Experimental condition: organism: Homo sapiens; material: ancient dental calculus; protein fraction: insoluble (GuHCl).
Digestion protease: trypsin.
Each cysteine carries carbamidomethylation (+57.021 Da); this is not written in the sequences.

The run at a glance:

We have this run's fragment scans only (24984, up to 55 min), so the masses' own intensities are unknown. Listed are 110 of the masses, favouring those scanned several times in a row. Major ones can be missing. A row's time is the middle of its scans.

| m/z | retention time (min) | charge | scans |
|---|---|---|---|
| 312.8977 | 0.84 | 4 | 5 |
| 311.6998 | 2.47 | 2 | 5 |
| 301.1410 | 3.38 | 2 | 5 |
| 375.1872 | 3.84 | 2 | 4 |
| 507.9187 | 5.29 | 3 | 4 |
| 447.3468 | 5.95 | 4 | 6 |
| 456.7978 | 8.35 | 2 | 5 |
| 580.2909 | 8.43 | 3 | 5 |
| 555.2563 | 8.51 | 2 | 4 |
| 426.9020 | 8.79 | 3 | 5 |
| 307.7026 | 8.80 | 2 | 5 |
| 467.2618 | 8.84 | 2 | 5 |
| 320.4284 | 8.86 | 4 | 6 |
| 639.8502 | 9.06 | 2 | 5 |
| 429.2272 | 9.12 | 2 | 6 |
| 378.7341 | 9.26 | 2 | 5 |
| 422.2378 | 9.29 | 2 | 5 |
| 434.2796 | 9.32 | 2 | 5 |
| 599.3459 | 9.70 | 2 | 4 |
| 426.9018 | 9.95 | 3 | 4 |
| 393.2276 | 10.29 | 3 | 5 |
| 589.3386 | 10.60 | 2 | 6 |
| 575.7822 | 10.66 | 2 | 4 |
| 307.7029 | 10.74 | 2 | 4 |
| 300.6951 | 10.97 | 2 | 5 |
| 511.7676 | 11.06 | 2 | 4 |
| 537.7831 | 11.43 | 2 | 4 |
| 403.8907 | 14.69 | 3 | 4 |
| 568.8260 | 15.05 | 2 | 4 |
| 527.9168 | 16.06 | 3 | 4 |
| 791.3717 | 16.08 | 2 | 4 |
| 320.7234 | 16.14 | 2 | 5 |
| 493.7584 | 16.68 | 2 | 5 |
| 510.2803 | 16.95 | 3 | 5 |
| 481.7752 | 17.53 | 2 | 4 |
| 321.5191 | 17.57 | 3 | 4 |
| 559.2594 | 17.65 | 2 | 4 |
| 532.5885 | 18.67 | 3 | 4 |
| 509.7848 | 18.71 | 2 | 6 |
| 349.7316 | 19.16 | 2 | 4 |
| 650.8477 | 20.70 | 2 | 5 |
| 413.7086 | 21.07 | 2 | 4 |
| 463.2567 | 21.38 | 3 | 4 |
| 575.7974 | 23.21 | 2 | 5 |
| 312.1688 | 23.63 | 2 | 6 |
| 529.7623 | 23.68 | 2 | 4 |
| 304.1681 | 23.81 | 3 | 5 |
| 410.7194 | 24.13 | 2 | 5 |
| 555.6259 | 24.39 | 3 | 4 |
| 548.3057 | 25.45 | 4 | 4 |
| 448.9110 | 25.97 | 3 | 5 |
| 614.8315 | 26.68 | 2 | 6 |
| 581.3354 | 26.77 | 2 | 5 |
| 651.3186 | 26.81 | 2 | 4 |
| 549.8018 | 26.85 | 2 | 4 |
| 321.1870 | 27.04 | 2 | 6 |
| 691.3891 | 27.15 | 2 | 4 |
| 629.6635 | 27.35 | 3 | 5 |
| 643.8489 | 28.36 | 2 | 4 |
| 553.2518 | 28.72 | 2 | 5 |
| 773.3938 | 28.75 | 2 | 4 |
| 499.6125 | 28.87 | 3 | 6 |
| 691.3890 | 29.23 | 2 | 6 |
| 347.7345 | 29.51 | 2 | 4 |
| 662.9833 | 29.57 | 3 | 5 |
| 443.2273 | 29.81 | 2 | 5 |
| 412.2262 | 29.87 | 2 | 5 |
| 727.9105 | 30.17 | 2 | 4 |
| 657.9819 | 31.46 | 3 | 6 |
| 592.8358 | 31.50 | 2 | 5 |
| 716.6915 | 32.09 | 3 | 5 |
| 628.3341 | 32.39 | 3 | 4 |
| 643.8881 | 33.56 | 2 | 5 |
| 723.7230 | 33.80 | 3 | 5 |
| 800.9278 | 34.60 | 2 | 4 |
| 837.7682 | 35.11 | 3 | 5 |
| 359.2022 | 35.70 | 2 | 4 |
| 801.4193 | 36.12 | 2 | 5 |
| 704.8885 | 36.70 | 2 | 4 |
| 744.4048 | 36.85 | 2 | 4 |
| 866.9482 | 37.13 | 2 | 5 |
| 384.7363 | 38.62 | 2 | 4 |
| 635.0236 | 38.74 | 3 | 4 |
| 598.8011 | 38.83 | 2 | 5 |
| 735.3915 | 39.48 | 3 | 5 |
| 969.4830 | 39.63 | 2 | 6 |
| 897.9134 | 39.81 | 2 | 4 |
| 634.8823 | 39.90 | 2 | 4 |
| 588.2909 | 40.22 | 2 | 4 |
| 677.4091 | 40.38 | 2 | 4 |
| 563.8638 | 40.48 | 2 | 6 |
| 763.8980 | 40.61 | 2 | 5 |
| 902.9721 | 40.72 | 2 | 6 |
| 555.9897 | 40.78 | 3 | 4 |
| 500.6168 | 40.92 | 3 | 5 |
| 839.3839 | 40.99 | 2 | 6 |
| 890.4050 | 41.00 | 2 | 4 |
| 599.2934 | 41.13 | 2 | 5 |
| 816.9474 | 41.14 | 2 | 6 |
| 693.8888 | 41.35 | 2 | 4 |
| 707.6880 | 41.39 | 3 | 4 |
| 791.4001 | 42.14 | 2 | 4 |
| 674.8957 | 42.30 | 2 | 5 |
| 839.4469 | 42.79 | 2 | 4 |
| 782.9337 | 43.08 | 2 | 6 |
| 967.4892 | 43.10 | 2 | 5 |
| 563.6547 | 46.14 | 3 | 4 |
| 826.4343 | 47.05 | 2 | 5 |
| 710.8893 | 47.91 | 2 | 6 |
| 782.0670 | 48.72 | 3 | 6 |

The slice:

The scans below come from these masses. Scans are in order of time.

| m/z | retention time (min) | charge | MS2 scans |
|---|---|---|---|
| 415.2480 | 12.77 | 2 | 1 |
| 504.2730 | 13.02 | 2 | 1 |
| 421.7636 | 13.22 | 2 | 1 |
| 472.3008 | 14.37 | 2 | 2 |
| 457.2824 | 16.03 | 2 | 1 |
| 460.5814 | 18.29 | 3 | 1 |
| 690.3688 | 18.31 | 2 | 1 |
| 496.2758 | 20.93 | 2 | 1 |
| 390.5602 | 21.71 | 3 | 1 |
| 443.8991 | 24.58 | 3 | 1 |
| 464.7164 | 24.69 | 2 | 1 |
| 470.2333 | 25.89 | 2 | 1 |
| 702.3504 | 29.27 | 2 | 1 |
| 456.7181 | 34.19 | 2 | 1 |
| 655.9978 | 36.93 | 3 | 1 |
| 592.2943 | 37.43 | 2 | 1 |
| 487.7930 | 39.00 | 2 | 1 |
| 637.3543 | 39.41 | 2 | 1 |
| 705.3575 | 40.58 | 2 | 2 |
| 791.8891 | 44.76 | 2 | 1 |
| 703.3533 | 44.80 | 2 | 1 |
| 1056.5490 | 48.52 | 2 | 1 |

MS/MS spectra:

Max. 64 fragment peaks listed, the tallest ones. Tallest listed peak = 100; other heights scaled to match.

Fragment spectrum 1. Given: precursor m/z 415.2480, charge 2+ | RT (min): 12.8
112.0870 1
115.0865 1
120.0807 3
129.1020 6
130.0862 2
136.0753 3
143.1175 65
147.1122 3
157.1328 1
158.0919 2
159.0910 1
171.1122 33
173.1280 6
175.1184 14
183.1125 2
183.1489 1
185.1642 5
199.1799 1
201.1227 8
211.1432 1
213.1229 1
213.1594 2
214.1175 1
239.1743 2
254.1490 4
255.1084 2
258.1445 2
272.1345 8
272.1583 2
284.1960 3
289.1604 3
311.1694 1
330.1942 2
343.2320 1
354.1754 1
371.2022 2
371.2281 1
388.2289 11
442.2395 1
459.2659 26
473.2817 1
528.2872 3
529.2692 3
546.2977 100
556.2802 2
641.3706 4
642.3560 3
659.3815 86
First choice: AVISAVNR
Assignment confidence: secure
Matched peaks: [(546.2977, "y5+"), (659.3815, "y6+"), (143.1175, "a2+"), (171.1122, "b2+"), (459.2659, "y4+"), (175.1184, "y1+"), (388.2289, "y3+"), (272.1345, "y2-NH3+"), (201.1227, "int(IS)"), (173.1280, "int(IS-CO)"), (185.1642, "int(VI-CO)"), (641.3706, "y6-H2O+"), (254.1490, "int(ISA-H2O)"), (289.1604, "y2+"), (642.3560, "y6-NH3+"), (528.2872, "y5-H2O+"), (529.2692, "y5-NH3+"), (284.1960, "b3+"), (158.0919, "y1-NH3+"), (371.2022, "y3-NH3+"), (183.1125, "int(IS-H2O)"), (213.1594, "int(VI)"), (330.1942, "y6++"), (258.1445, "int(SAV)"), (272.1583, "int(ISA)"), (214.1175, "int(VN)"), (112.0870, "immonium R-NH3"), (371.2281, "b4+"), (343.2320, "a4+"), (442.2395, "y4-NH3+")]

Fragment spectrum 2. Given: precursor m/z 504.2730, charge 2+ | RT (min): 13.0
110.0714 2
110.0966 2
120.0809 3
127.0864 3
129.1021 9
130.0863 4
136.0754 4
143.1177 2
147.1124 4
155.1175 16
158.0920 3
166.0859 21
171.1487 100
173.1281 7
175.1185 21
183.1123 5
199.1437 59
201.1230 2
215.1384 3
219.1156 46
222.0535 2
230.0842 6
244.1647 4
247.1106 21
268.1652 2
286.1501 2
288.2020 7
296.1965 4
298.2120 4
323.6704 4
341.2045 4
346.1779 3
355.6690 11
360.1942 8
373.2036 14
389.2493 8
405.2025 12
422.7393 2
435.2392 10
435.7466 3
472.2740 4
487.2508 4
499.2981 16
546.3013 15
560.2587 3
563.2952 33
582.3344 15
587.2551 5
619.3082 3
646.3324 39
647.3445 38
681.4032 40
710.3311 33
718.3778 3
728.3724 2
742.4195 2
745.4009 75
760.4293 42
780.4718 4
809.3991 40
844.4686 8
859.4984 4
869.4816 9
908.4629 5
First choice: VVVM[Oxidation]QM[Oxidation]IR
Assignment confidence: secure
Matched peaks: [(171.1487, "a2+"), (745.4009, "y6-CH4SO+"), (199.1437, "b2+"), (809.3991, "y6+"), (646.3324, "y5-CH4SO+"), (563.2952, "y4+"), (710.3311, "y5+"), (175.1185, "y1+"), (499.2981, "y4-CH4SO+"), (373.2036, "y6-CH4SO++"), (405.2025, "y6++"), (355.6690, "y5++"), (435.2392, "y3+"), (844.4686, "y7-CH4SO+"), (288.2020, "y2+"), (908.4629, "y7+"), (298.2120, "b3+"), (323.6704, "y5-CH4SO++"), (472.2740, "parent-CH4SO++"), (158.0920, "y1-NH3+"), (346.1779, "int(VVM[Oxidation])")]

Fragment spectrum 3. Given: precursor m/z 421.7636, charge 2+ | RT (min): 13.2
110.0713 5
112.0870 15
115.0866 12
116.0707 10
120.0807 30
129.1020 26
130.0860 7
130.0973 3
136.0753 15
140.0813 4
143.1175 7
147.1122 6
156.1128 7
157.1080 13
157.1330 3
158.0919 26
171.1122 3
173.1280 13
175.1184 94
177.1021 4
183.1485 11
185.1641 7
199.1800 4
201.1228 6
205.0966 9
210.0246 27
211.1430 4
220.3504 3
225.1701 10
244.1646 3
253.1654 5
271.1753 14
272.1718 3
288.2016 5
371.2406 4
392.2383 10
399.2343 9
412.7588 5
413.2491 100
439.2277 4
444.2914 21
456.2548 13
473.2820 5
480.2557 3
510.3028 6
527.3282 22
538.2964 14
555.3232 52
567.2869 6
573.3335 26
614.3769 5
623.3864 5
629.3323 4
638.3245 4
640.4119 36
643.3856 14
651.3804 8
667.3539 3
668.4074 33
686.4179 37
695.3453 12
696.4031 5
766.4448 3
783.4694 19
First choice: RLEGVLR
Assignment confidence: secure
Matched peaks: [(413.2491, "parent-NH3++"), (175.1184, "y1+"), (555.3232, "b5+"), (686.4179, "y6+"), (640.4119, "a6+"), (668.4074, "b6+"), (573.3335, "y5+"), (158.0919, "y1-NH3+"), (527.3282, "a5+"), (444.2914, "y4+"), (112.0870, "immonium R-NH3"), (271.1753, "y2-NH3+"), (538.2964, "b5-NH3+"), (456.2548, "b4+"), (157.1080, "y1-H2O+"), (399.2343, "b3+"), (651.3804, "b6-NH3+"), (412.7588, "parent-H2O++"), (288.2016, "y2+"), (253.1654, "b2-NH3+"), (439.2277, "b4-NH3+"), (371.2406, "a3+")]

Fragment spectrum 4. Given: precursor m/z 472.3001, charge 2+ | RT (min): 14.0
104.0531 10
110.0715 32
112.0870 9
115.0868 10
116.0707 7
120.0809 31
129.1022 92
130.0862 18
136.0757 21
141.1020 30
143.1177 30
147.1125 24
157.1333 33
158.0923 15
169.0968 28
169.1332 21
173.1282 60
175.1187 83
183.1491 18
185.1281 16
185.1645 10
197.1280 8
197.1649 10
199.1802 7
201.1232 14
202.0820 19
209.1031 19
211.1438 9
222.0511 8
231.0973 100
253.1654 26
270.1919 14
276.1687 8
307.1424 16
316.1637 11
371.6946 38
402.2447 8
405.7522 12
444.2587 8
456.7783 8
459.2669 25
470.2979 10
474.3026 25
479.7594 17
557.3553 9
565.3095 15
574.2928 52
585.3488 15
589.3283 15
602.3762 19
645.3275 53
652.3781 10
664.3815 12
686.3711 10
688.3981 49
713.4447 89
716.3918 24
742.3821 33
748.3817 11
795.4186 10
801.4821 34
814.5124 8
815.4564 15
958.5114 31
First choice: K[Methyl]IVDVVTR
Assignment confidence: probable
Matched peaks: [(175.1187, "y1+"), (688.3981, "y6+"), (801.4821, "y7+"), (474.3026, "y4+"), (158.0923, "y1-NH3+"), (589.3283, "y5+"), (470.2979, "b4+"), (112.0870, "immonium R-NH3"), (276.1687, "y2+")]

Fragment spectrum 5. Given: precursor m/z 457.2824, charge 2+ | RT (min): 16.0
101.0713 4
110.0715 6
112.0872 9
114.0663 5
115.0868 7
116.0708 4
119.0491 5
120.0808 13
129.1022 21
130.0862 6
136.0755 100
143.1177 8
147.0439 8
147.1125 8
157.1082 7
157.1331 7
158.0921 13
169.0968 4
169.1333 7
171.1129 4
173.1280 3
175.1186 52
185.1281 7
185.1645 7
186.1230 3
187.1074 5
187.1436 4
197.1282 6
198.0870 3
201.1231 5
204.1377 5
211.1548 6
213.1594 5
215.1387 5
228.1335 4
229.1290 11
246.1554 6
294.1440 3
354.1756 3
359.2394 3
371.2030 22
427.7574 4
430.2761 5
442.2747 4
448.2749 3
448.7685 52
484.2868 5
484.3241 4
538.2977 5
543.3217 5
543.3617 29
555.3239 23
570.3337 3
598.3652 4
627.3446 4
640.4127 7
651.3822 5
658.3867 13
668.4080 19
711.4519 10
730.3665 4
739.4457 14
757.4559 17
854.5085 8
First choice: RVDLAIAR
Assignment confidence: secure
Matched peaks: [(448.7685, "parent-NH3++"), (175.1186, "y1+"), (543.3617, "y5+"), (555.3239, "b5+"), (371.2030, "b3+"), (668.4080, "b6+"), (757.4559, "y7+"), (739.4457, "b7+"), (658.3867, "y6+"), (158.0921, "y1-NH3+"), (229.1290, "y2-NH3+"), (711.4519, "a7+"), (112.0872, "immonium R-NH3"), (185.1281, "int(LA)"), (640.4127, "a6+"), (157.1082, "y1-H2O+"), (157.1331, "int(LA-CO)"), (246.1554, "y2+"), (538.2977, "b5-NH3+"), (430.2761, "y4+"), (484.2868, "b4+"), (651.3822, "b6-NH3+"), (448.2749, "parent-H2O++"), (354.1756, "b3-NH3+"), (359.2394, "y3+")]

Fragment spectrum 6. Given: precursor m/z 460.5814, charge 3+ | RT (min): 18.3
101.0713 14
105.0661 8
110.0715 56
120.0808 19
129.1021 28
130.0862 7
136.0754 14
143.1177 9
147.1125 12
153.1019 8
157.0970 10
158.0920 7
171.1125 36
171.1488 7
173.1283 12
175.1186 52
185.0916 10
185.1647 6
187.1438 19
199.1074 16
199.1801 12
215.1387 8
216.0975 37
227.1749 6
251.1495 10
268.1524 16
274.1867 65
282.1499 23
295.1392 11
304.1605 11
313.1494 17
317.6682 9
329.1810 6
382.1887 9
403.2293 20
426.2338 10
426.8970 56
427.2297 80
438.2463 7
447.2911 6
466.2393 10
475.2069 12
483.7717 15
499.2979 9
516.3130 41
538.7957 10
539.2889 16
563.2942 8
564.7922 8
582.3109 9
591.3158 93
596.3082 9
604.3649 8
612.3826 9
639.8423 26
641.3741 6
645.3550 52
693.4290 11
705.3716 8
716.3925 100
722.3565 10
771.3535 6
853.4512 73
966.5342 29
First choice: TPSQLHAELVER
Assignment confidence: secure
Matched peaks: [(716.3925, "y6+"), (591.3158, "y10++"), (427.2297, "y7++"), (853.4512, "y7+"), (426.8970, "y11+++"), (110.0715, "immonium H"), (175.1186, "y1+"), (645.3550, "y5+"), (516.3130, "y4+"), (216.0975, "int(SQ)"), (171.1125, "a2+"), (966.5342, "y8+"), (639.8423, "y11++"), (403.2293, "y3+"), (313.1494, "int(PSQ)"), (539.2889, "y9-NH3++"), (199.1074, "b2+"), (483.7717, "y8++"), (101.0713, "immonium Q"), (304.1605, "y2+"), (295.1392, "int(PSQ-H2O)"), (157.0970, "int(PS-CO)"), (185.0916, "int(PS)"), (426.2338, "int(PSQL)"), (466.2393, "int(SQLH)"), (251.1495, "int(LH)"), (582.3109, "y10-H2O++"), (563.2942, "int(PSQLH)"), (158.0920, "y1-NH3+"), (329.1810, "int(SQL)")]

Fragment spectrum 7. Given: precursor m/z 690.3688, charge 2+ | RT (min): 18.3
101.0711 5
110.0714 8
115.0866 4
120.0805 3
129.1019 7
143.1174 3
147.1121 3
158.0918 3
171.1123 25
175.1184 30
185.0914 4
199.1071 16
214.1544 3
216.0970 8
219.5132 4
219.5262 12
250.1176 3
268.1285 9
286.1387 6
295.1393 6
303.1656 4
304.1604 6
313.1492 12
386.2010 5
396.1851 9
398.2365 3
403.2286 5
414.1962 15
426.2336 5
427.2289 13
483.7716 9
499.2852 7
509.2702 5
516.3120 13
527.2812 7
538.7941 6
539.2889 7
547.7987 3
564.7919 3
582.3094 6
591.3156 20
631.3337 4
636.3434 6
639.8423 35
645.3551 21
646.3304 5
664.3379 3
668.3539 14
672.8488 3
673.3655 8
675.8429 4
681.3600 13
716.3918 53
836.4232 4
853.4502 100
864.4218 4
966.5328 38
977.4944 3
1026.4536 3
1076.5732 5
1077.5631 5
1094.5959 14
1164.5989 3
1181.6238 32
Same neutral mass as scan 6, in a different charge state and at about the same time. The peaks in common include scan 6's y5+, y6+, y7+, y7++, y8+, y8++, y10++ and y11++.
First choice: TPSQLHAELVER
Assignment confidence: secure
Matched peaks: [(853.4502, "y7+"), (716.3918, "y6+"), (966.5328, "y8+"), (639.8423, "y11++"), (1181.6238, "y10+"), (175.1184, "y1+"), (171.1123, "a2+"), (645.3551, "y5+"), (591.3156, "y10++"), (199.1071, "b2+"), (414.1962, "b4+"), (1094.5959, "y9+"), (516.3120, "y4+"), (427.2289, "y7++"), (681.3600, "parent-H2O++"), (313.1492, "int(PSQ)"), (483.7716, "y8++"), (396.1851, "b4-H2O+"), (268.1285, "b3-H2O+"), (216.0970, "int(SQ)"), (110.0714, "immonium H"), (539.2889, "y9-NH3++"), (527.2812, "b5+"), (499.2852, "y4-NH3+"), (636.3434, "a6+"), (538.7941, "b10++"), (582.3094, "y10-H2O++"), (304.1604, "y2+"), (295.1393, "int(PSQ-H2O)"), (286.1387, "b3+"), (403.2286, "y3+"), (646.3304, "b6-H2O+"), (509.2702, "b5-H2O+"), (386.2010, "y3-NH3+"), (426.2336, "int(PSQL)"), (101.0711, "immonium Q"), (1076.5732, "b10+"), (1077.5631, "y9-NH3+"), (836.4232, "y7-NH3+"), (185.0914, "int(PS)"), (864.4218, "b8+"), (631.3337, "y11-NH3++"), (158.0918, "y1-NH3+"), (664.3379, "b6+"), (1164.5989, "y10-NH3+"), (547.7987, "y9++"), (977.4944, "b9+")]

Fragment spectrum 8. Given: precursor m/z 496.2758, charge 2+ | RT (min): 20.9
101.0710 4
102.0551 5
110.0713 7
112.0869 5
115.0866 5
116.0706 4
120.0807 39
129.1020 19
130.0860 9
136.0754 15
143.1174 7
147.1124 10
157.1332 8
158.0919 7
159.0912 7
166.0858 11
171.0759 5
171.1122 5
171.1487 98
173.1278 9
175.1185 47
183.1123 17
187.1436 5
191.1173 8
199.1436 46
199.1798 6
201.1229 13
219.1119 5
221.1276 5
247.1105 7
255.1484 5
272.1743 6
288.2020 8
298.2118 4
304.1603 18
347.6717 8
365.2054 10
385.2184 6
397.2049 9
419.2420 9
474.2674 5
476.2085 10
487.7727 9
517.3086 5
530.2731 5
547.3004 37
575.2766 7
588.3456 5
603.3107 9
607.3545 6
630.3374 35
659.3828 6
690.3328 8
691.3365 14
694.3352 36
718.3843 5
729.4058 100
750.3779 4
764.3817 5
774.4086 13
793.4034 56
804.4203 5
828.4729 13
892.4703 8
Compared with scan 2, the neutral mass is about 15.99 Da lighter. The peaks in common include scan 2's b2+, b3+, y1+ and y2+. Moved by the same mass, divided by the ion's charge: scan 2's y3+ to 419.2420, y4+ to 547.3004, y5+ to 694.3352, y5++ to 347.6717, y6+ to 793.4034.
First choice: VVVM[Oxidation]QMIR
Assignment confidence: secure
Matched peaks: [(729.4058, "y6-CH4SO+"), (171.1487, "a2+"), (793.4034, "y6+"), (175.1185, "y1+"), (199.1436, "b2+"), (547.3004, "y4+"), (694.3352, "y5+"), (630.3374, "y5-CH4SO+"), (828.4729, "y7-CH4SO+"), (365.2054, "y6-CH4SO++"), (397.2049, "y6++"), (419.2420, "y3+"), (347.6717, "y5++"), (892.4703, "y7+"), (288.2020, "y2+"), (247.1105, "int(VM[Oxidation])"), (158.0919, "y1-NH3+"), (530.2731, "y4-NH3+"), (112.0869, "immonium R-NH3"), (101.0710, "immonium Q"), (298.2118, "b3+")]

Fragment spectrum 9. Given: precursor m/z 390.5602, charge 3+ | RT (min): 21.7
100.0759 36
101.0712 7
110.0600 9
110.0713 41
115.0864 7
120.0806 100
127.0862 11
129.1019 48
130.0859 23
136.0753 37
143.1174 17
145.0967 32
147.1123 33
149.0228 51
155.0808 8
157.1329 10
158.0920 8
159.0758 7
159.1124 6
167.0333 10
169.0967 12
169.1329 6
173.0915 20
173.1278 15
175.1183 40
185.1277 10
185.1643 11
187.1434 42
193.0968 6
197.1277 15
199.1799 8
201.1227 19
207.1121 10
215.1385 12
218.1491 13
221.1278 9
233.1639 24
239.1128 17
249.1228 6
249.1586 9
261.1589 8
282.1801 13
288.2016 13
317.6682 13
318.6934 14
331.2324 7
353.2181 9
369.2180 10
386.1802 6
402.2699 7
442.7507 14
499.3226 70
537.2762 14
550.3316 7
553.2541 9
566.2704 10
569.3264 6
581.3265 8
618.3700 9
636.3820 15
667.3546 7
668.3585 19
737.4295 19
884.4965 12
First choice: ATLFTHPALAK
Assignment confidence: secure
Matched peaks: [(120.0806, "immonium F"), (499.3226, "y5+"), (129.1019, "y1-H2O+"), (187.1434, "int(TL-CO)"), (110.0713, "immonium H"), (147.1123, "y1+"), (145.0967, "a2+"), (233.1639, "int(LF-CO)"), (130.0859, "y1-NH3+"), (173.0915, "b2+"), (201.1227, "y2-NH3+"), (737.4295, "y7+"), (239.1128, "int(TH)"), (636.3820, "y6+"), (197.1277, "int(TL-H2O)"), (442.7507, "y8++"), (318.6934, "y6++"), (282.1801, "int(PAL)"), (218.1491, "y2+"), (169.0967, "int(PA)"), (215.1385, "int(TL)"), (884.4965, "y8+"), (157.1329, "int(AL-CO)"), (369.2180, "y7++"), (185.1277, "int(AL)"), (353.2181, "int(PALA)"), (221.1278, "int(FT-CO)"), (155.0808, "b2-H2O+"), (261.1589, "int(LF)"), (402.2699, "y4+"), (331.2324, "y3+"), (249.1228, "int(FT)"), (386.1802, "int(FTH)")]

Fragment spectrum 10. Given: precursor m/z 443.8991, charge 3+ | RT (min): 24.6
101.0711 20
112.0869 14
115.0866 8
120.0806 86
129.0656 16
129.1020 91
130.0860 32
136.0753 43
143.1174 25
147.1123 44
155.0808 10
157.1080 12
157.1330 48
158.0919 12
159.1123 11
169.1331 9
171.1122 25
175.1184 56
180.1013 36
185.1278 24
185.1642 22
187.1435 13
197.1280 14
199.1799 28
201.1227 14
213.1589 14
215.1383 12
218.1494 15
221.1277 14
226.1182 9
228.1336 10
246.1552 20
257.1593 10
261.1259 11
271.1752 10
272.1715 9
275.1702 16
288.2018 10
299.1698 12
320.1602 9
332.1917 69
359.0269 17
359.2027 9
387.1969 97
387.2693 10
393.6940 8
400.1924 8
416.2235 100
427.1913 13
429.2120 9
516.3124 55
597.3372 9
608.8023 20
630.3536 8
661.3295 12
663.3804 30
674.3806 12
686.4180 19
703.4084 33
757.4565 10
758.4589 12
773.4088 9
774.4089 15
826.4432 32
First choice: IM[Oxidation]DKYFALGGAK
Assignment confidence: secure
Matched peaks: [(129.1020, "y1-H2O+"), (120.0806, "immonium F"), (332.1917, "y4+"), (516.3124, "y6+"), (147.1123, "y1+"), (136.0753, "immonium Y"), (130.0860, "y1-NH3+"), (826.4432, "y8+"), (663.3804, "y7+"), (608.8023, "y11++"), (275.1702, "y3+"), (218.1494, "y2+"), (197.1280, "b2-CH4SO+"), (201.1227, "y2-NH3+"), (299.1698, "int(ALGG)"), (261.1259, "b2+"), (257.1593, "y3-H2O+"), (228.1336, "int(LGG)")]

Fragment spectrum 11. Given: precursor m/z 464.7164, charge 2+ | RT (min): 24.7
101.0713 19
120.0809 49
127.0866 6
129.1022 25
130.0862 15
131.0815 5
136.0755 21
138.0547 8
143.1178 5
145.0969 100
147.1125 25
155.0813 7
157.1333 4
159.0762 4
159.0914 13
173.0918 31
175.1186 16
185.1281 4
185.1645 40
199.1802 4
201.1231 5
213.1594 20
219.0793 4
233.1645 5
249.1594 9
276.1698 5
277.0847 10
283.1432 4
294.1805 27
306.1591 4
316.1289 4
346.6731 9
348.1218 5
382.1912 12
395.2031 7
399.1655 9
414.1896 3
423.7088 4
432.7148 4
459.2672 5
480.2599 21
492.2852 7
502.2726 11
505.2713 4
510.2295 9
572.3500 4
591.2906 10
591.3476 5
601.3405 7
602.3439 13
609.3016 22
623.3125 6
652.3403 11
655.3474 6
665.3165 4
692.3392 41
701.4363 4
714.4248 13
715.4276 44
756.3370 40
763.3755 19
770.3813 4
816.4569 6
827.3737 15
First choice: TAM[Oxidation]EWFK
Assignment confidence: secure
Matched peaks: [(145.0969, "a2+"), (120.0809, "immonium F"), (692.3392, "y5-CH4SO+"), (756.3370, "y5+"), (173.0918, "b2+"), (294.1805, "y2+"), (129.1022, "y1-H2O+"), (147.1125, "y1+"), (609.3016, "y4+"), (480.2599, "y3+"), (763.3755, "y6-CH4SO+"), (130.0862, "y1-NH3+"), (827.3737, "y6+"), (159.0914, "immonium W"), (382.1912, "y6-CH4SO++"), (591.2906, "y4-H2O+"), (277.0847, "int(M[Oxidation]E)"), (155.0813, "b2-H2O+"), (348.1218, "int(AM[Oxidation]E)"), (276.1698, "y2-H2O+"), (219.0793, "int(AM[Oxidation])"), (432.7148, "parent-CH4SO++"), (316.1289, "int(EW)"), (414.1896, "y6++")]

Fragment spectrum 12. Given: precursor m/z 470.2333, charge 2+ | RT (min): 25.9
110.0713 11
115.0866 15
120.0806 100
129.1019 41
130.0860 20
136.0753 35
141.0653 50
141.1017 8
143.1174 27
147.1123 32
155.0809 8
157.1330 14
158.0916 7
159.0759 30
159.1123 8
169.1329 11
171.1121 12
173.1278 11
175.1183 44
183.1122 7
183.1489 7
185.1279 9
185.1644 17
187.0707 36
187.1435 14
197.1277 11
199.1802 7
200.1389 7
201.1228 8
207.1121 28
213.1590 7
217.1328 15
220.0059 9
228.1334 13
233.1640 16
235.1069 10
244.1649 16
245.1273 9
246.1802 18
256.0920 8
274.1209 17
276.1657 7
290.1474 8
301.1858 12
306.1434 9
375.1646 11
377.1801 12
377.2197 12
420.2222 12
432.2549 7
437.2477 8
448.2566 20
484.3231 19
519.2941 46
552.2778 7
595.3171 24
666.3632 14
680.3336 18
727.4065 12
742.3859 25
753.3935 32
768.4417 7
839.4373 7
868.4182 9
First choice: ADSFAAMVK
Assignment confidence: secure
Matched peaks: [(120.0806, "immonium F"), (519.2941, "y5+"), (129.1019, "y1-H2O+"), (187.0707, "b2+"), (753.3935, "y7+"), (147.1123, "y1+"), (159.0759, "a2+"), (448.2566, "y4+"), (130.0860, "y1-NH3+"), (246.1802, "y2+"), (274.1209, "int(AAM)"), (666.3632, "y6+"), (377.1801, "int(SFAA)"), (377.2197, "y3+"), (868.4182, "y8+"), (306.1434, "int(SFA)"), (256.0920, "b3-H2O+"), (290.1474, "int(FAA)")]

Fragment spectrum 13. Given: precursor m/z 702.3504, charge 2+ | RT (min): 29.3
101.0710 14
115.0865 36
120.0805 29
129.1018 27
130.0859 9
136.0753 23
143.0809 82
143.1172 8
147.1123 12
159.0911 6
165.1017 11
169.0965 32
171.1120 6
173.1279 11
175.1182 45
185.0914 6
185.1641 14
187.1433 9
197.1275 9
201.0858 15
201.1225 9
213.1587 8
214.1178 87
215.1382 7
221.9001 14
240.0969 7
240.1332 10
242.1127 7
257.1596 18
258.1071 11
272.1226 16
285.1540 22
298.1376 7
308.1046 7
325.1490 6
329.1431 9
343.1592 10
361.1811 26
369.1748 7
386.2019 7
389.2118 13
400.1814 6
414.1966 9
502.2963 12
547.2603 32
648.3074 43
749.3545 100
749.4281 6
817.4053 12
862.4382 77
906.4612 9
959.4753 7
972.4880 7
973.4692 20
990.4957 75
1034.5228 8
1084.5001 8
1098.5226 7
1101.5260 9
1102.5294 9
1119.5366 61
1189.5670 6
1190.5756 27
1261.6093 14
First choice: no reliable match

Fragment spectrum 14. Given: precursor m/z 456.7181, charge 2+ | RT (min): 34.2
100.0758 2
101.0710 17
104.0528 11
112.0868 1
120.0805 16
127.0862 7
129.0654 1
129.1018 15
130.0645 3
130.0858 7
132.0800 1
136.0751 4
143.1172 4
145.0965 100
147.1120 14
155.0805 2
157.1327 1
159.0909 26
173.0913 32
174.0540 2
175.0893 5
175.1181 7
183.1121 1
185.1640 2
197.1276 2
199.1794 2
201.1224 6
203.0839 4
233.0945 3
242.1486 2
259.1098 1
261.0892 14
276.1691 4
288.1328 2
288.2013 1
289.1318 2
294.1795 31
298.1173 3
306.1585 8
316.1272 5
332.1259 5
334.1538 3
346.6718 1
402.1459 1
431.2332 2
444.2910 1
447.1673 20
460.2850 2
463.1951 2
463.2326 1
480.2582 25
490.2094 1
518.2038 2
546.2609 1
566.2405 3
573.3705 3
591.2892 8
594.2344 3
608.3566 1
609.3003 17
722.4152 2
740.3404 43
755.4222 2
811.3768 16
Against scan 11, this peptide measures about 16.00 Da lighter. The peaks in common include scan 11's b2+, y1+, y2+, y3+ and y4+. Moved by the same mass: that scan's y5+ to 740.3404, y6+ to 811.3768.
First choice: TAMEWFK
Assignment confidence: secure
Matched peaks: [(145.0965, "a2+"), (740.3404, "y5+"), (173.0913, "b2+"), (294.1795, "y2+"), (159.0909, "immonium W"), (480.2582, "y3+"), (447.1673, "int(MEW)"), (609.3003, "y4+"), (120.0805, "immonium F"), (811.3768, "y6+"), (129.1018, "y1-H2O+"), (261.0892, "int(ME)"), (147.1120, "y1+"), (104.0528, "immonium M"), (591.2892, "y4-H2O+"), (306.1585, "int(WF-CO)"), (130.0858, "y1-NH3+"), (316.1272, "int(EW)"), (175.0893, "int(AM-CO)"), (332.1259, "int(AME)"), (276.1691, "y2-H2O+"), (203.0839, "int(AM)"), (233.0945, "int(ME-CO)"), (334.1538, "int(WF)"), (298.1173, "int(EW-H2O)"), (594.2344, "int(MEWF)"), (155.0805, "b2-H2O+"), (288.1328, "int(EW-CO)"), (518.2038, "int(AMEW)"), (463.1951, "int(EWF)"), (463.2326, "y3-NH3+")]

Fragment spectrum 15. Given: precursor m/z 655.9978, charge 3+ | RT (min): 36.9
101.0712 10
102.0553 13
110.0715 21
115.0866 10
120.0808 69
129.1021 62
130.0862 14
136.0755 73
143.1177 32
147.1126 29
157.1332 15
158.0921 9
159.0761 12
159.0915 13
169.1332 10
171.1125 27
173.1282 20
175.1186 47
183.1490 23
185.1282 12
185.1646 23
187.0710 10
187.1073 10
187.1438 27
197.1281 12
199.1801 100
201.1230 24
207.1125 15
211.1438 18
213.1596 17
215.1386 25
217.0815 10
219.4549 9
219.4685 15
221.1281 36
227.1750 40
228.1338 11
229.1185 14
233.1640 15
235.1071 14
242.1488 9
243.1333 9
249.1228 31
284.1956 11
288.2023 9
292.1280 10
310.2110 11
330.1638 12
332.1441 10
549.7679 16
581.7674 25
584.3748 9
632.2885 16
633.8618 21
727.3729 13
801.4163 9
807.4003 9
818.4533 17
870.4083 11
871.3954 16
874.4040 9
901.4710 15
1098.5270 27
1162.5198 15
First choice: IITFIDTPGHETFTAM[Oxidation]R
Assignment confidence: probable
Matched peaks: [(199.1801, "a2+"), (120.0808, "immonium F"), (175.1186, "y1+"), (227.1750, "b2+"), (1098.5270, "y10-CH4SO+"), (581.7674, "y10++"), (110.0715, "immonium H"), (871.3954, "y7+"), (632.2885, "y11++"), (549.7679, "y10-CH4SO++"), (1162.5198, "y10+"), (102.0553, "immonium E"), (330.1638, "int(IDT)"), (310.2110, "b3-H2O+"), (870.4083, "y15++"), (807.4003, "y7-CH4SO+"), (158.0921, "y1-NH3+")]

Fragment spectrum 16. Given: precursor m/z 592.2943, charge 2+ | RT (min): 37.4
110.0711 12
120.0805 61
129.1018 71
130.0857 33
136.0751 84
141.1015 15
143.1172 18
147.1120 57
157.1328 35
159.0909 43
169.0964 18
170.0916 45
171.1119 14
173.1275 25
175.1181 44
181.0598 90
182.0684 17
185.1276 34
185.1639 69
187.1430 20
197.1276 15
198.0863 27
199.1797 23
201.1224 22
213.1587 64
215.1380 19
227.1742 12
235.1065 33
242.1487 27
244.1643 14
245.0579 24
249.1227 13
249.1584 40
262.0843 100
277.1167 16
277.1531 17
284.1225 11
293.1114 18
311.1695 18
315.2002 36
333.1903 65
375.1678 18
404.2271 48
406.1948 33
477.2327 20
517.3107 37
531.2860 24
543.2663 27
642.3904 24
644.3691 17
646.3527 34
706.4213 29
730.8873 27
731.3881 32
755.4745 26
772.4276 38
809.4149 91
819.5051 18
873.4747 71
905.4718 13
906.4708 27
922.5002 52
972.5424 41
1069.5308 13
First choice: NM[Oxidation]LYEIAWK
Assignment confidence: secure
Matched peaks: [(262.0843, "b2+"), (809.4149, "y6+"), (136.0751, "immonium Y"), (129.1018, "y1-H2O+"), (333.1903, "y2+"), (147.1120, "y1+"), (922.5002, "y7+"), (404.2271, "y3+"), (159.0909, "immonium W"), (517.3107, "y4+"), (646.3527, "y5+"), (406.1948, "int(LYE)"), (130.0857, "y1-NH3+"), (198.0863, "b2-CH4SO+"), (245.0579, "b2-NH3+"), (477.2327, "int(YEIA)"), (311.1695, "b3-CH4SO+"), (375.1678, "b3+"), (1069.5308, "y8+"), (905.4718, "y7-NH3+")]

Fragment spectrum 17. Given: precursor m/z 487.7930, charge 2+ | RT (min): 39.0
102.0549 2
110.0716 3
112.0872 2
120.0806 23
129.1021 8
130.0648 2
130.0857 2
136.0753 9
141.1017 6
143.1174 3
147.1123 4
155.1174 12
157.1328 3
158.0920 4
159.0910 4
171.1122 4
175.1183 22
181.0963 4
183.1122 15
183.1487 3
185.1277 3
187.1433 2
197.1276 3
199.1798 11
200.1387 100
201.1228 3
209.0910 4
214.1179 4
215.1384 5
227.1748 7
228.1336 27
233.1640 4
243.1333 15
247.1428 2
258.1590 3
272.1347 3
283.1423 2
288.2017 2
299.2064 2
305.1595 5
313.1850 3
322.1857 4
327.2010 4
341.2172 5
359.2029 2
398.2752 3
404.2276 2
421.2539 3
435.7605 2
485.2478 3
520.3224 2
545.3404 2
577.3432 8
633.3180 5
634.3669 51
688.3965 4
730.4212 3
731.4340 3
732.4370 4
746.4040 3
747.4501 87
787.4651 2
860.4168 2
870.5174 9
First choice: NILGGVVFR
Assignment confidence: secure
Matched peaks: [(200.1387, "a2+"), (747.4501, "y7+"), (634.3669, "y6+"), (228.1336, "b2+"), (120.0806, "immonium F"), (175.1183, "y1+"), (199.1798, "int(IL-CO)"), (577.3432, "y5+"), (227.1748, "int(IL)"), (305.1595, "y2-NH3+"), (341.2172, "b3+"), (322.1857, "y2+"), (158.0920, "y1-NH3+"), (327.2010, "int(LGGV)"), (171.1122, "int(LG)"), (214.1179, "int(GGV)"), (143.1174, "int(LG-CO)"), (313.1850, "int(GGVV)"), (421.2539, "y3+"), (730.4212, "y7-NH3+"), (404.2276, "y3-NH3+"), (247.1428, "int(VF)"), (520.3224, "y4+"), (112.0872, "immonium R-NH3")]

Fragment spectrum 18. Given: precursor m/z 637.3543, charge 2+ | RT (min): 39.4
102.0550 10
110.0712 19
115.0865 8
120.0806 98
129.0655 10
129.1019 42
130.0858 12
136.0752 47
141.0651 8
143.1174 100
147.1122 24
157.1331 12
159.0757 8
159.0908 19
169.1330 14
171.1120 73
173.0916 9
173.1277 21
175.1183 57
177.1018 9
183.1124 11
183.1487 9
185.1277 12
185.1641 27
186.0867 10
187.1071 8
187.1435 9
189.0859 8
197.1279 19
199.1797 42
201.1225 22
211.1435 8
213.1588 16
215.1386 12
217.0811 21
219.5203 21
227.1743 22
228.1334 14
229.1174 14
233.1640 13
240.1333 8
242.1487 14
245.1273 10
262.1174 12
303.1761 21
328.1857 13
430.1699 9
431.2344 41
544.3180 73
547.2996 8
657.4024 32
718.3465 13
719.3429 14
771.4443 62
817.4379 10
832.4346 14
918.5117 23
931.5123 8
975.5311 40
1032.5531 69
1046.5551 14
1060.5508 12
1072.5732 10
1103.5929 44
First choice: GLAGGFNILQQR
Assignment confidence: secure
Matched peaks: [(143.1174, "a2+"), (120.0806, "immonium F"), (171.1120, "b2+"), (544.3180, "y4+"), (1032.5531, "y9+"), (771.4443, "y6+"), (175.1183, "y1+"), (1103.5929, "y10+"), (199.1797, "int(IL-CO)"), (431.2344, "y3+"), (975.5311, "y8+"), (657.4024, "y5+"), (918.5117, "y7+"), (227.1743, "int(IL)"), (303.1761, "y2+"), (228.1334, "int(NI)"), (242.1487, "b3+"), (157.1331, "int(LA-CO)"), (185.1277, "int(LA)"), (262.1174, "int(FN)"), (129.0655, "int(AG)"), (186.0867, "int(AGG)")]

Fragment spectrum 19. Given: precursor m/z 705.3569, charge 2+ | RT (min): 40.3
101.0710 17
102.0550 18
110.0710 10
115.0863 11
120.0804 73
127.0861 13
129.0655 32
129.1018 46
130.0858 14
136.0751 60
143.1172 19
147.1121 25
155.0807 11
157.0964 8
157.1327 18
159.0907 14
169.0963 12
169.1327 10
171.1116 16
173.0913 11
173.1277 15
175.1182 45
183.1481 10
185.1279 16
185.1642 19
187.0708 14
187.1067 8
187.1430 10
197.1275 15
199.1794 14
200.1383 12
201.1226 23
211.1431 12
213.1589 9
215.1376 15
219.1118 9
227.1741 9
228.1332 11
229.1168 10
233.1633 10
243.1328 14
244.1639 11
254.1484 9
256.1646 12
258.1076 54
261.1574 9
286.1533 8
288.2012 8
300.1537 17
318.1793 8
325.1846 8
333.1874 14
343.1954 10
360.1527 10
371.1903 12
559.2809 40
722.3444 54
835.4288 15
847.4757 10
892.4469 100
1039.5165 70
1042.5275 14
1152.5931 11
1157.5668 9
First choice: AGELFGIYPEGTR
Assignment confidence: secure
Matched peaks: [(892.4469, "y8+"), (120.0804, "immonium F"), (1039.5165, "y9+"), (136.0751, "immonium Y"), (258.1076, "b3+"), (722.3444, "y6+"), (175.1182, "y1+"), (559.2809, "y5+"), (129.0655, "b2+"), (143.1172, "int(GI-CO)"), (102.0550, "immonium E"), (300.1537, "int(GEL)"), (101.0710, "a2+"), (171.1116, "int(GI)"), (215.1376, "int(EL-CO)"), (835.4288, "y7+"), (333.1874, "y3+"), (243.1328, "int(EL)"), (187.0708, "int(GE)"), (371.1903, "b4+"), (1152.5931, "y10+"), (343.1954, "a4+"), (233.1633, "int(LF-CO)"), (261.1574, "int(LF)"), (318.1793, "int(LFG)")]

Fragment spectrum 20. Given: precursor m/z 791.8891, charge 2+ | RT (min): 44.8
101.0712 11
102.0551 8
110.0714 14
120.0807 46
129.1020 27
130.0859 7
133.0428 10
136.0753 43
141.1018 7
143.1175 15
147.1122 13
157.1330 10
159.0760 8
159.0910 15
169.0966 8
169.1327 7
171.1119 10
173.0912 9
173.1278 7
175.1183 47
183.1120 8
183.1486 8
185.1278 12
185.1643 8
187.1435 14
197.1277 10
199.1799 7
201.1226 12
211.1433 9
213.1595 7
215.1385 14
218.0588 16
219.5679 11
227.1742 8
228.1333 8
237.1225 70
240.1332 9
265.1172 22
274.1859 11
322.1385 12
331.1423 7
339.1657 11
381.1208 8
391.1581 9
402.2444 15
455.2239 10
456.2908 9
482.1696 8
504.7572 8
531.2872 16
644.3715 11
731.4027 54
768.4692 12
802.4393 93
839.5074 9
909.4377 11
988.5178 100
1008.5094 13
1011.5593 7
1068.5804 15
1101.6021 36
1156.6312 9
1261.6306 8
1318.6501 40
First choice: TYGCLWASIEQVR
Assignment confidence: secure
Matched peaks: [(988.5178, "y8+"), (802.4393, "y7+"), (237.1225, "a2+"), (731.4027, "y6+"), (175.1183, "y1+"), (136.0753, "immonium Y"), (1318.6501, "y11+"), (1101.6021, "y9+"), (265.1172, "b2+"), (218.0588, "int(GC)"), (531.2872, "y4+"), (402.2444, "y3+"), (159.0910, "immonium W"), (201.1226, "int(SI)"), (322.1385, "b3+"), (274.1859, "y2+"), (644.3715, "y5+"), (101.0712, "immonium Q"), (133.0428, "immonium C(cam)"), (1261.6306, "y10+"), (381.1208, "int(YGC)"), (228.1333, "int(QV)"), (102.0551, "immonium E"), (183.1120, "int(SI-H2O)"), (482.1696, "b4+"), (159.0760, "int(AS)"), (173.1278, "int(SI-CO)"), (331.1423, "int(GCL)")]

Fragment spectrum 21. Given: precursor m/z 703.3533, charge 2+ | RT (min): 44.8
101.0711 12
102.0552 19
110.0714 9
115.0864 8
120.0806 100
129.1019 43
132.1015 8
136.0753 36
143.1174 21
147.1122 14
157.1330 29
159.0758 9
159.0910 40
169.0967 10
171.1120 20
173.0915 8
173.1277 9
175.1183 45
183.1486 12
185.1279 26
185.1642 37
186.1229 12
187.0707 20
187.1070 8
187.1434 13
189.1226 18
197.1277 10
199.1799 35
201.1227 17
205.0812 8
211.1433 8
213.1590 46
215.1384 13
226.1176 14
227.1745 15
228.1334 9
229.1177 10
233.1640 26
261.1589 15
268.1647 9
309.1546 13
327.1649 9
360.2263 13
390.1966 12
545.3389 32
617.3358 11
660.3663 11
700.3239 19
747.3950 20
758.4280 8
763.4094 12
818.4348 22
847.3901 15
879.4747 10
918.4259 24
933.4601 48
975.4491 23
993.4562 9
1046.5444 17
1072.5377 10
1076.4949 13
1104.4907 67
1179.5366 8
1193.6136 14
First choice: RLEDGD[Methyl]FAGELGL
Assignment confidence: outside chance
Other possibilities: RLED[Methyl]GDFAGELGL - outside chance; R[Methyl]LEDGDFAGELGL - outside chance; RLE[Methyl]DGDFAGELGL - outside chance
These differ only in where the modification sits.
Matched peaks (best match): [(120.0806, "immonium F"), (1104.4907, "b10+"), (918.4259, "b8+"), (975.4491, "b9+"), (171.1120, "y2-H2O+"), (700.3239, "b6+"), (102.0552, "immonium E"), (189.1226, "y2+"), (847.3901, "b7+"), (1076.4949, "a10+"), (132.1015, "y1+")]

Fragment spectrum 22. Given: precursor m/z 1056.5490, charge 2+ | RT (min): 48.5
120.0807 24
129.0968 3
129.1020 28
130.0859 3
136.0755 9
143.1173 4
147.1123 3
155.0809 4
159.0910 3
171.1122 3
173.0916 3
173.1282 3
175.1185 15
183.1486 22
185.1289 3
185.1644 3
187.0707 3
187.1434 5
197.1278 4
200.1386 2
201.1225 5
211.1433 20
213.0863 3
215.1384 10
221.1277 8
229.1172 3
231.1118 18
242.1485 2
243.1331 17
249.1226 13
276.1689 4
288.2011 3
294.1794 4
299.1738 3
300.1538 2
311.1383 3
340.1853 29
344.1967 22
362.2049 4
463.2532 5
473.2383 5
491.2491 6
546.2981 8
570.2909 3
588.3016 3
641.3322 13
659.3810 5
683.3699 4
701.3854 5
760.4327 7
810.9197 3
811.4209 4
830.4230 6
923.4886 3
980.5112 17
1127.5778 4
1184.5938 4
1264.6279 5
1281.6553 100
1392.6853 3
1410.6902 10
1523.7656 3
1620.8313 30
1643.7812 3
First choice: FTLEPLEPGFGYTLGNSLR isolated at M+1
Assignment confidence: secure
Matched peaks: [(1281.6553, "y12+"), (1620.8313, "y15+"), (340.1853, "int(LEP)"), (120.0807, "immonium F"), (183.1486, "int(PL-CO)"), (344.1967, "b3-H2O+"), (211.1433, "int(PL)"), (231.1118, "b2-H2O+"), (243.1331, "int(LE)"), (980.5112, "y9+"), (175.1185, "y1+"), (641.3322, "y12++"), (249.1226, "b2+"), (215.1384, "int(TL)"), (1410.6902, "y13+"), (136.0755, "immonium Y"), (546.2981, "y5+"), (221.1277, "a2+"), (760.4327, "y7+"), (491.2491, "b4+"), (830.4230, "b7+"), (659.3810, "y6+"), (187.1434, "int(TL-CO)"), (701.3854, "b6+"), (201.1225, "int(SL)"), (1264.6279, "y12-NH3+"), (473.2383, "b4-H2O+"), (463.2532, "a4+"), (1184.5938, "y11+"), (683.3699, "b6-H2O+"), (811.4209, "y15++ isotope"), (155.0809, "int(PG)"), (1127.5778, "y10+"), (143.1173, "int(LG-CO)"), (197.1278, "int(TL-H2O)"), (362.2049, "b3+"), (171.1122, "int(LG)"), (1523.7656, "y14+"), (810.9197, "y15++"), (570.2909, "b5-H2O+"), (588.3016, "b5+"), (923.4886, "y8+"), (288.2011, "y2+"), (1392.6853, "y13-H2O+"), (173.1282, "int(SL-CO)")]

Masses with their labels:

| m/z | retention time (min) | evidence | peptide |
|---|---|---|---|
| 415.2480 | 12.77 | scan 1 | AVISAVNR |
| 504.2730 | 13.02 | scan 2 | VVVM[Oxidation]QM[Oxidation]IR |
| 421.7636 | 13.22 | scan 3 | RLEGVLR |
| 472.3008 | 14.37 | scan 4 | K[Methyl]IVDVVTR |
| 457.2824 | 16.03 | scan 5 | RVDLAIAR |
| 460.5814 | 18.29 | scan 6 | TPSQLHAELVER |
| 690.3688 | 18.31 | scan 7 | TPSQLHAELVER |
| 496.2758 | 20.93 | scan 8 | VVVM[Oxidation]QMIR |
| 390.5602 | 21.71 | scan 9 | ATLFTHPALAK |
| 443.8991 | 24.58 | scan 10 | IM[Oxidation]DKYFALGGAK |
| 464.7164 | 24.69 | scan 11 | TAM[Oxidation]EWFK |
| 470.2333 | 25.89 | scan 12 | ADSFAAMVK |
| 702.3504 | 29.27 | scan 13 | no label |
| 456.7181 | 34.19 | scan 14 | TAMEWFK |
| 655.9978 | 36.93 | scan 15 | IITFIDTPGHETFTAM[Oxidation]R |
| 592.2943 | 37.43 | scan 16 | NM[Oxidation]LYEIAWK |
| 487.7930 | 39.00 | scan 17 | NILGGVVFR |
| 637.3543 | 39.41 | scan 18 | GLAGGFNILQQR |
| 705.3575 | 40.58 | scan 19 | AGELFGIYPEGTR |
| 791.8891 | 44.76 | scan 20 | TYGCLWASIEQVR |
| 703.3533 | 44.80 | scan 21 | RLEDGD[Methyl]FAGELGL (site uncertain) |
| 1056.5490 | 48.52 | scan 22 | FTLEPLEPGFGYTLGNSLR isolated at M+1 |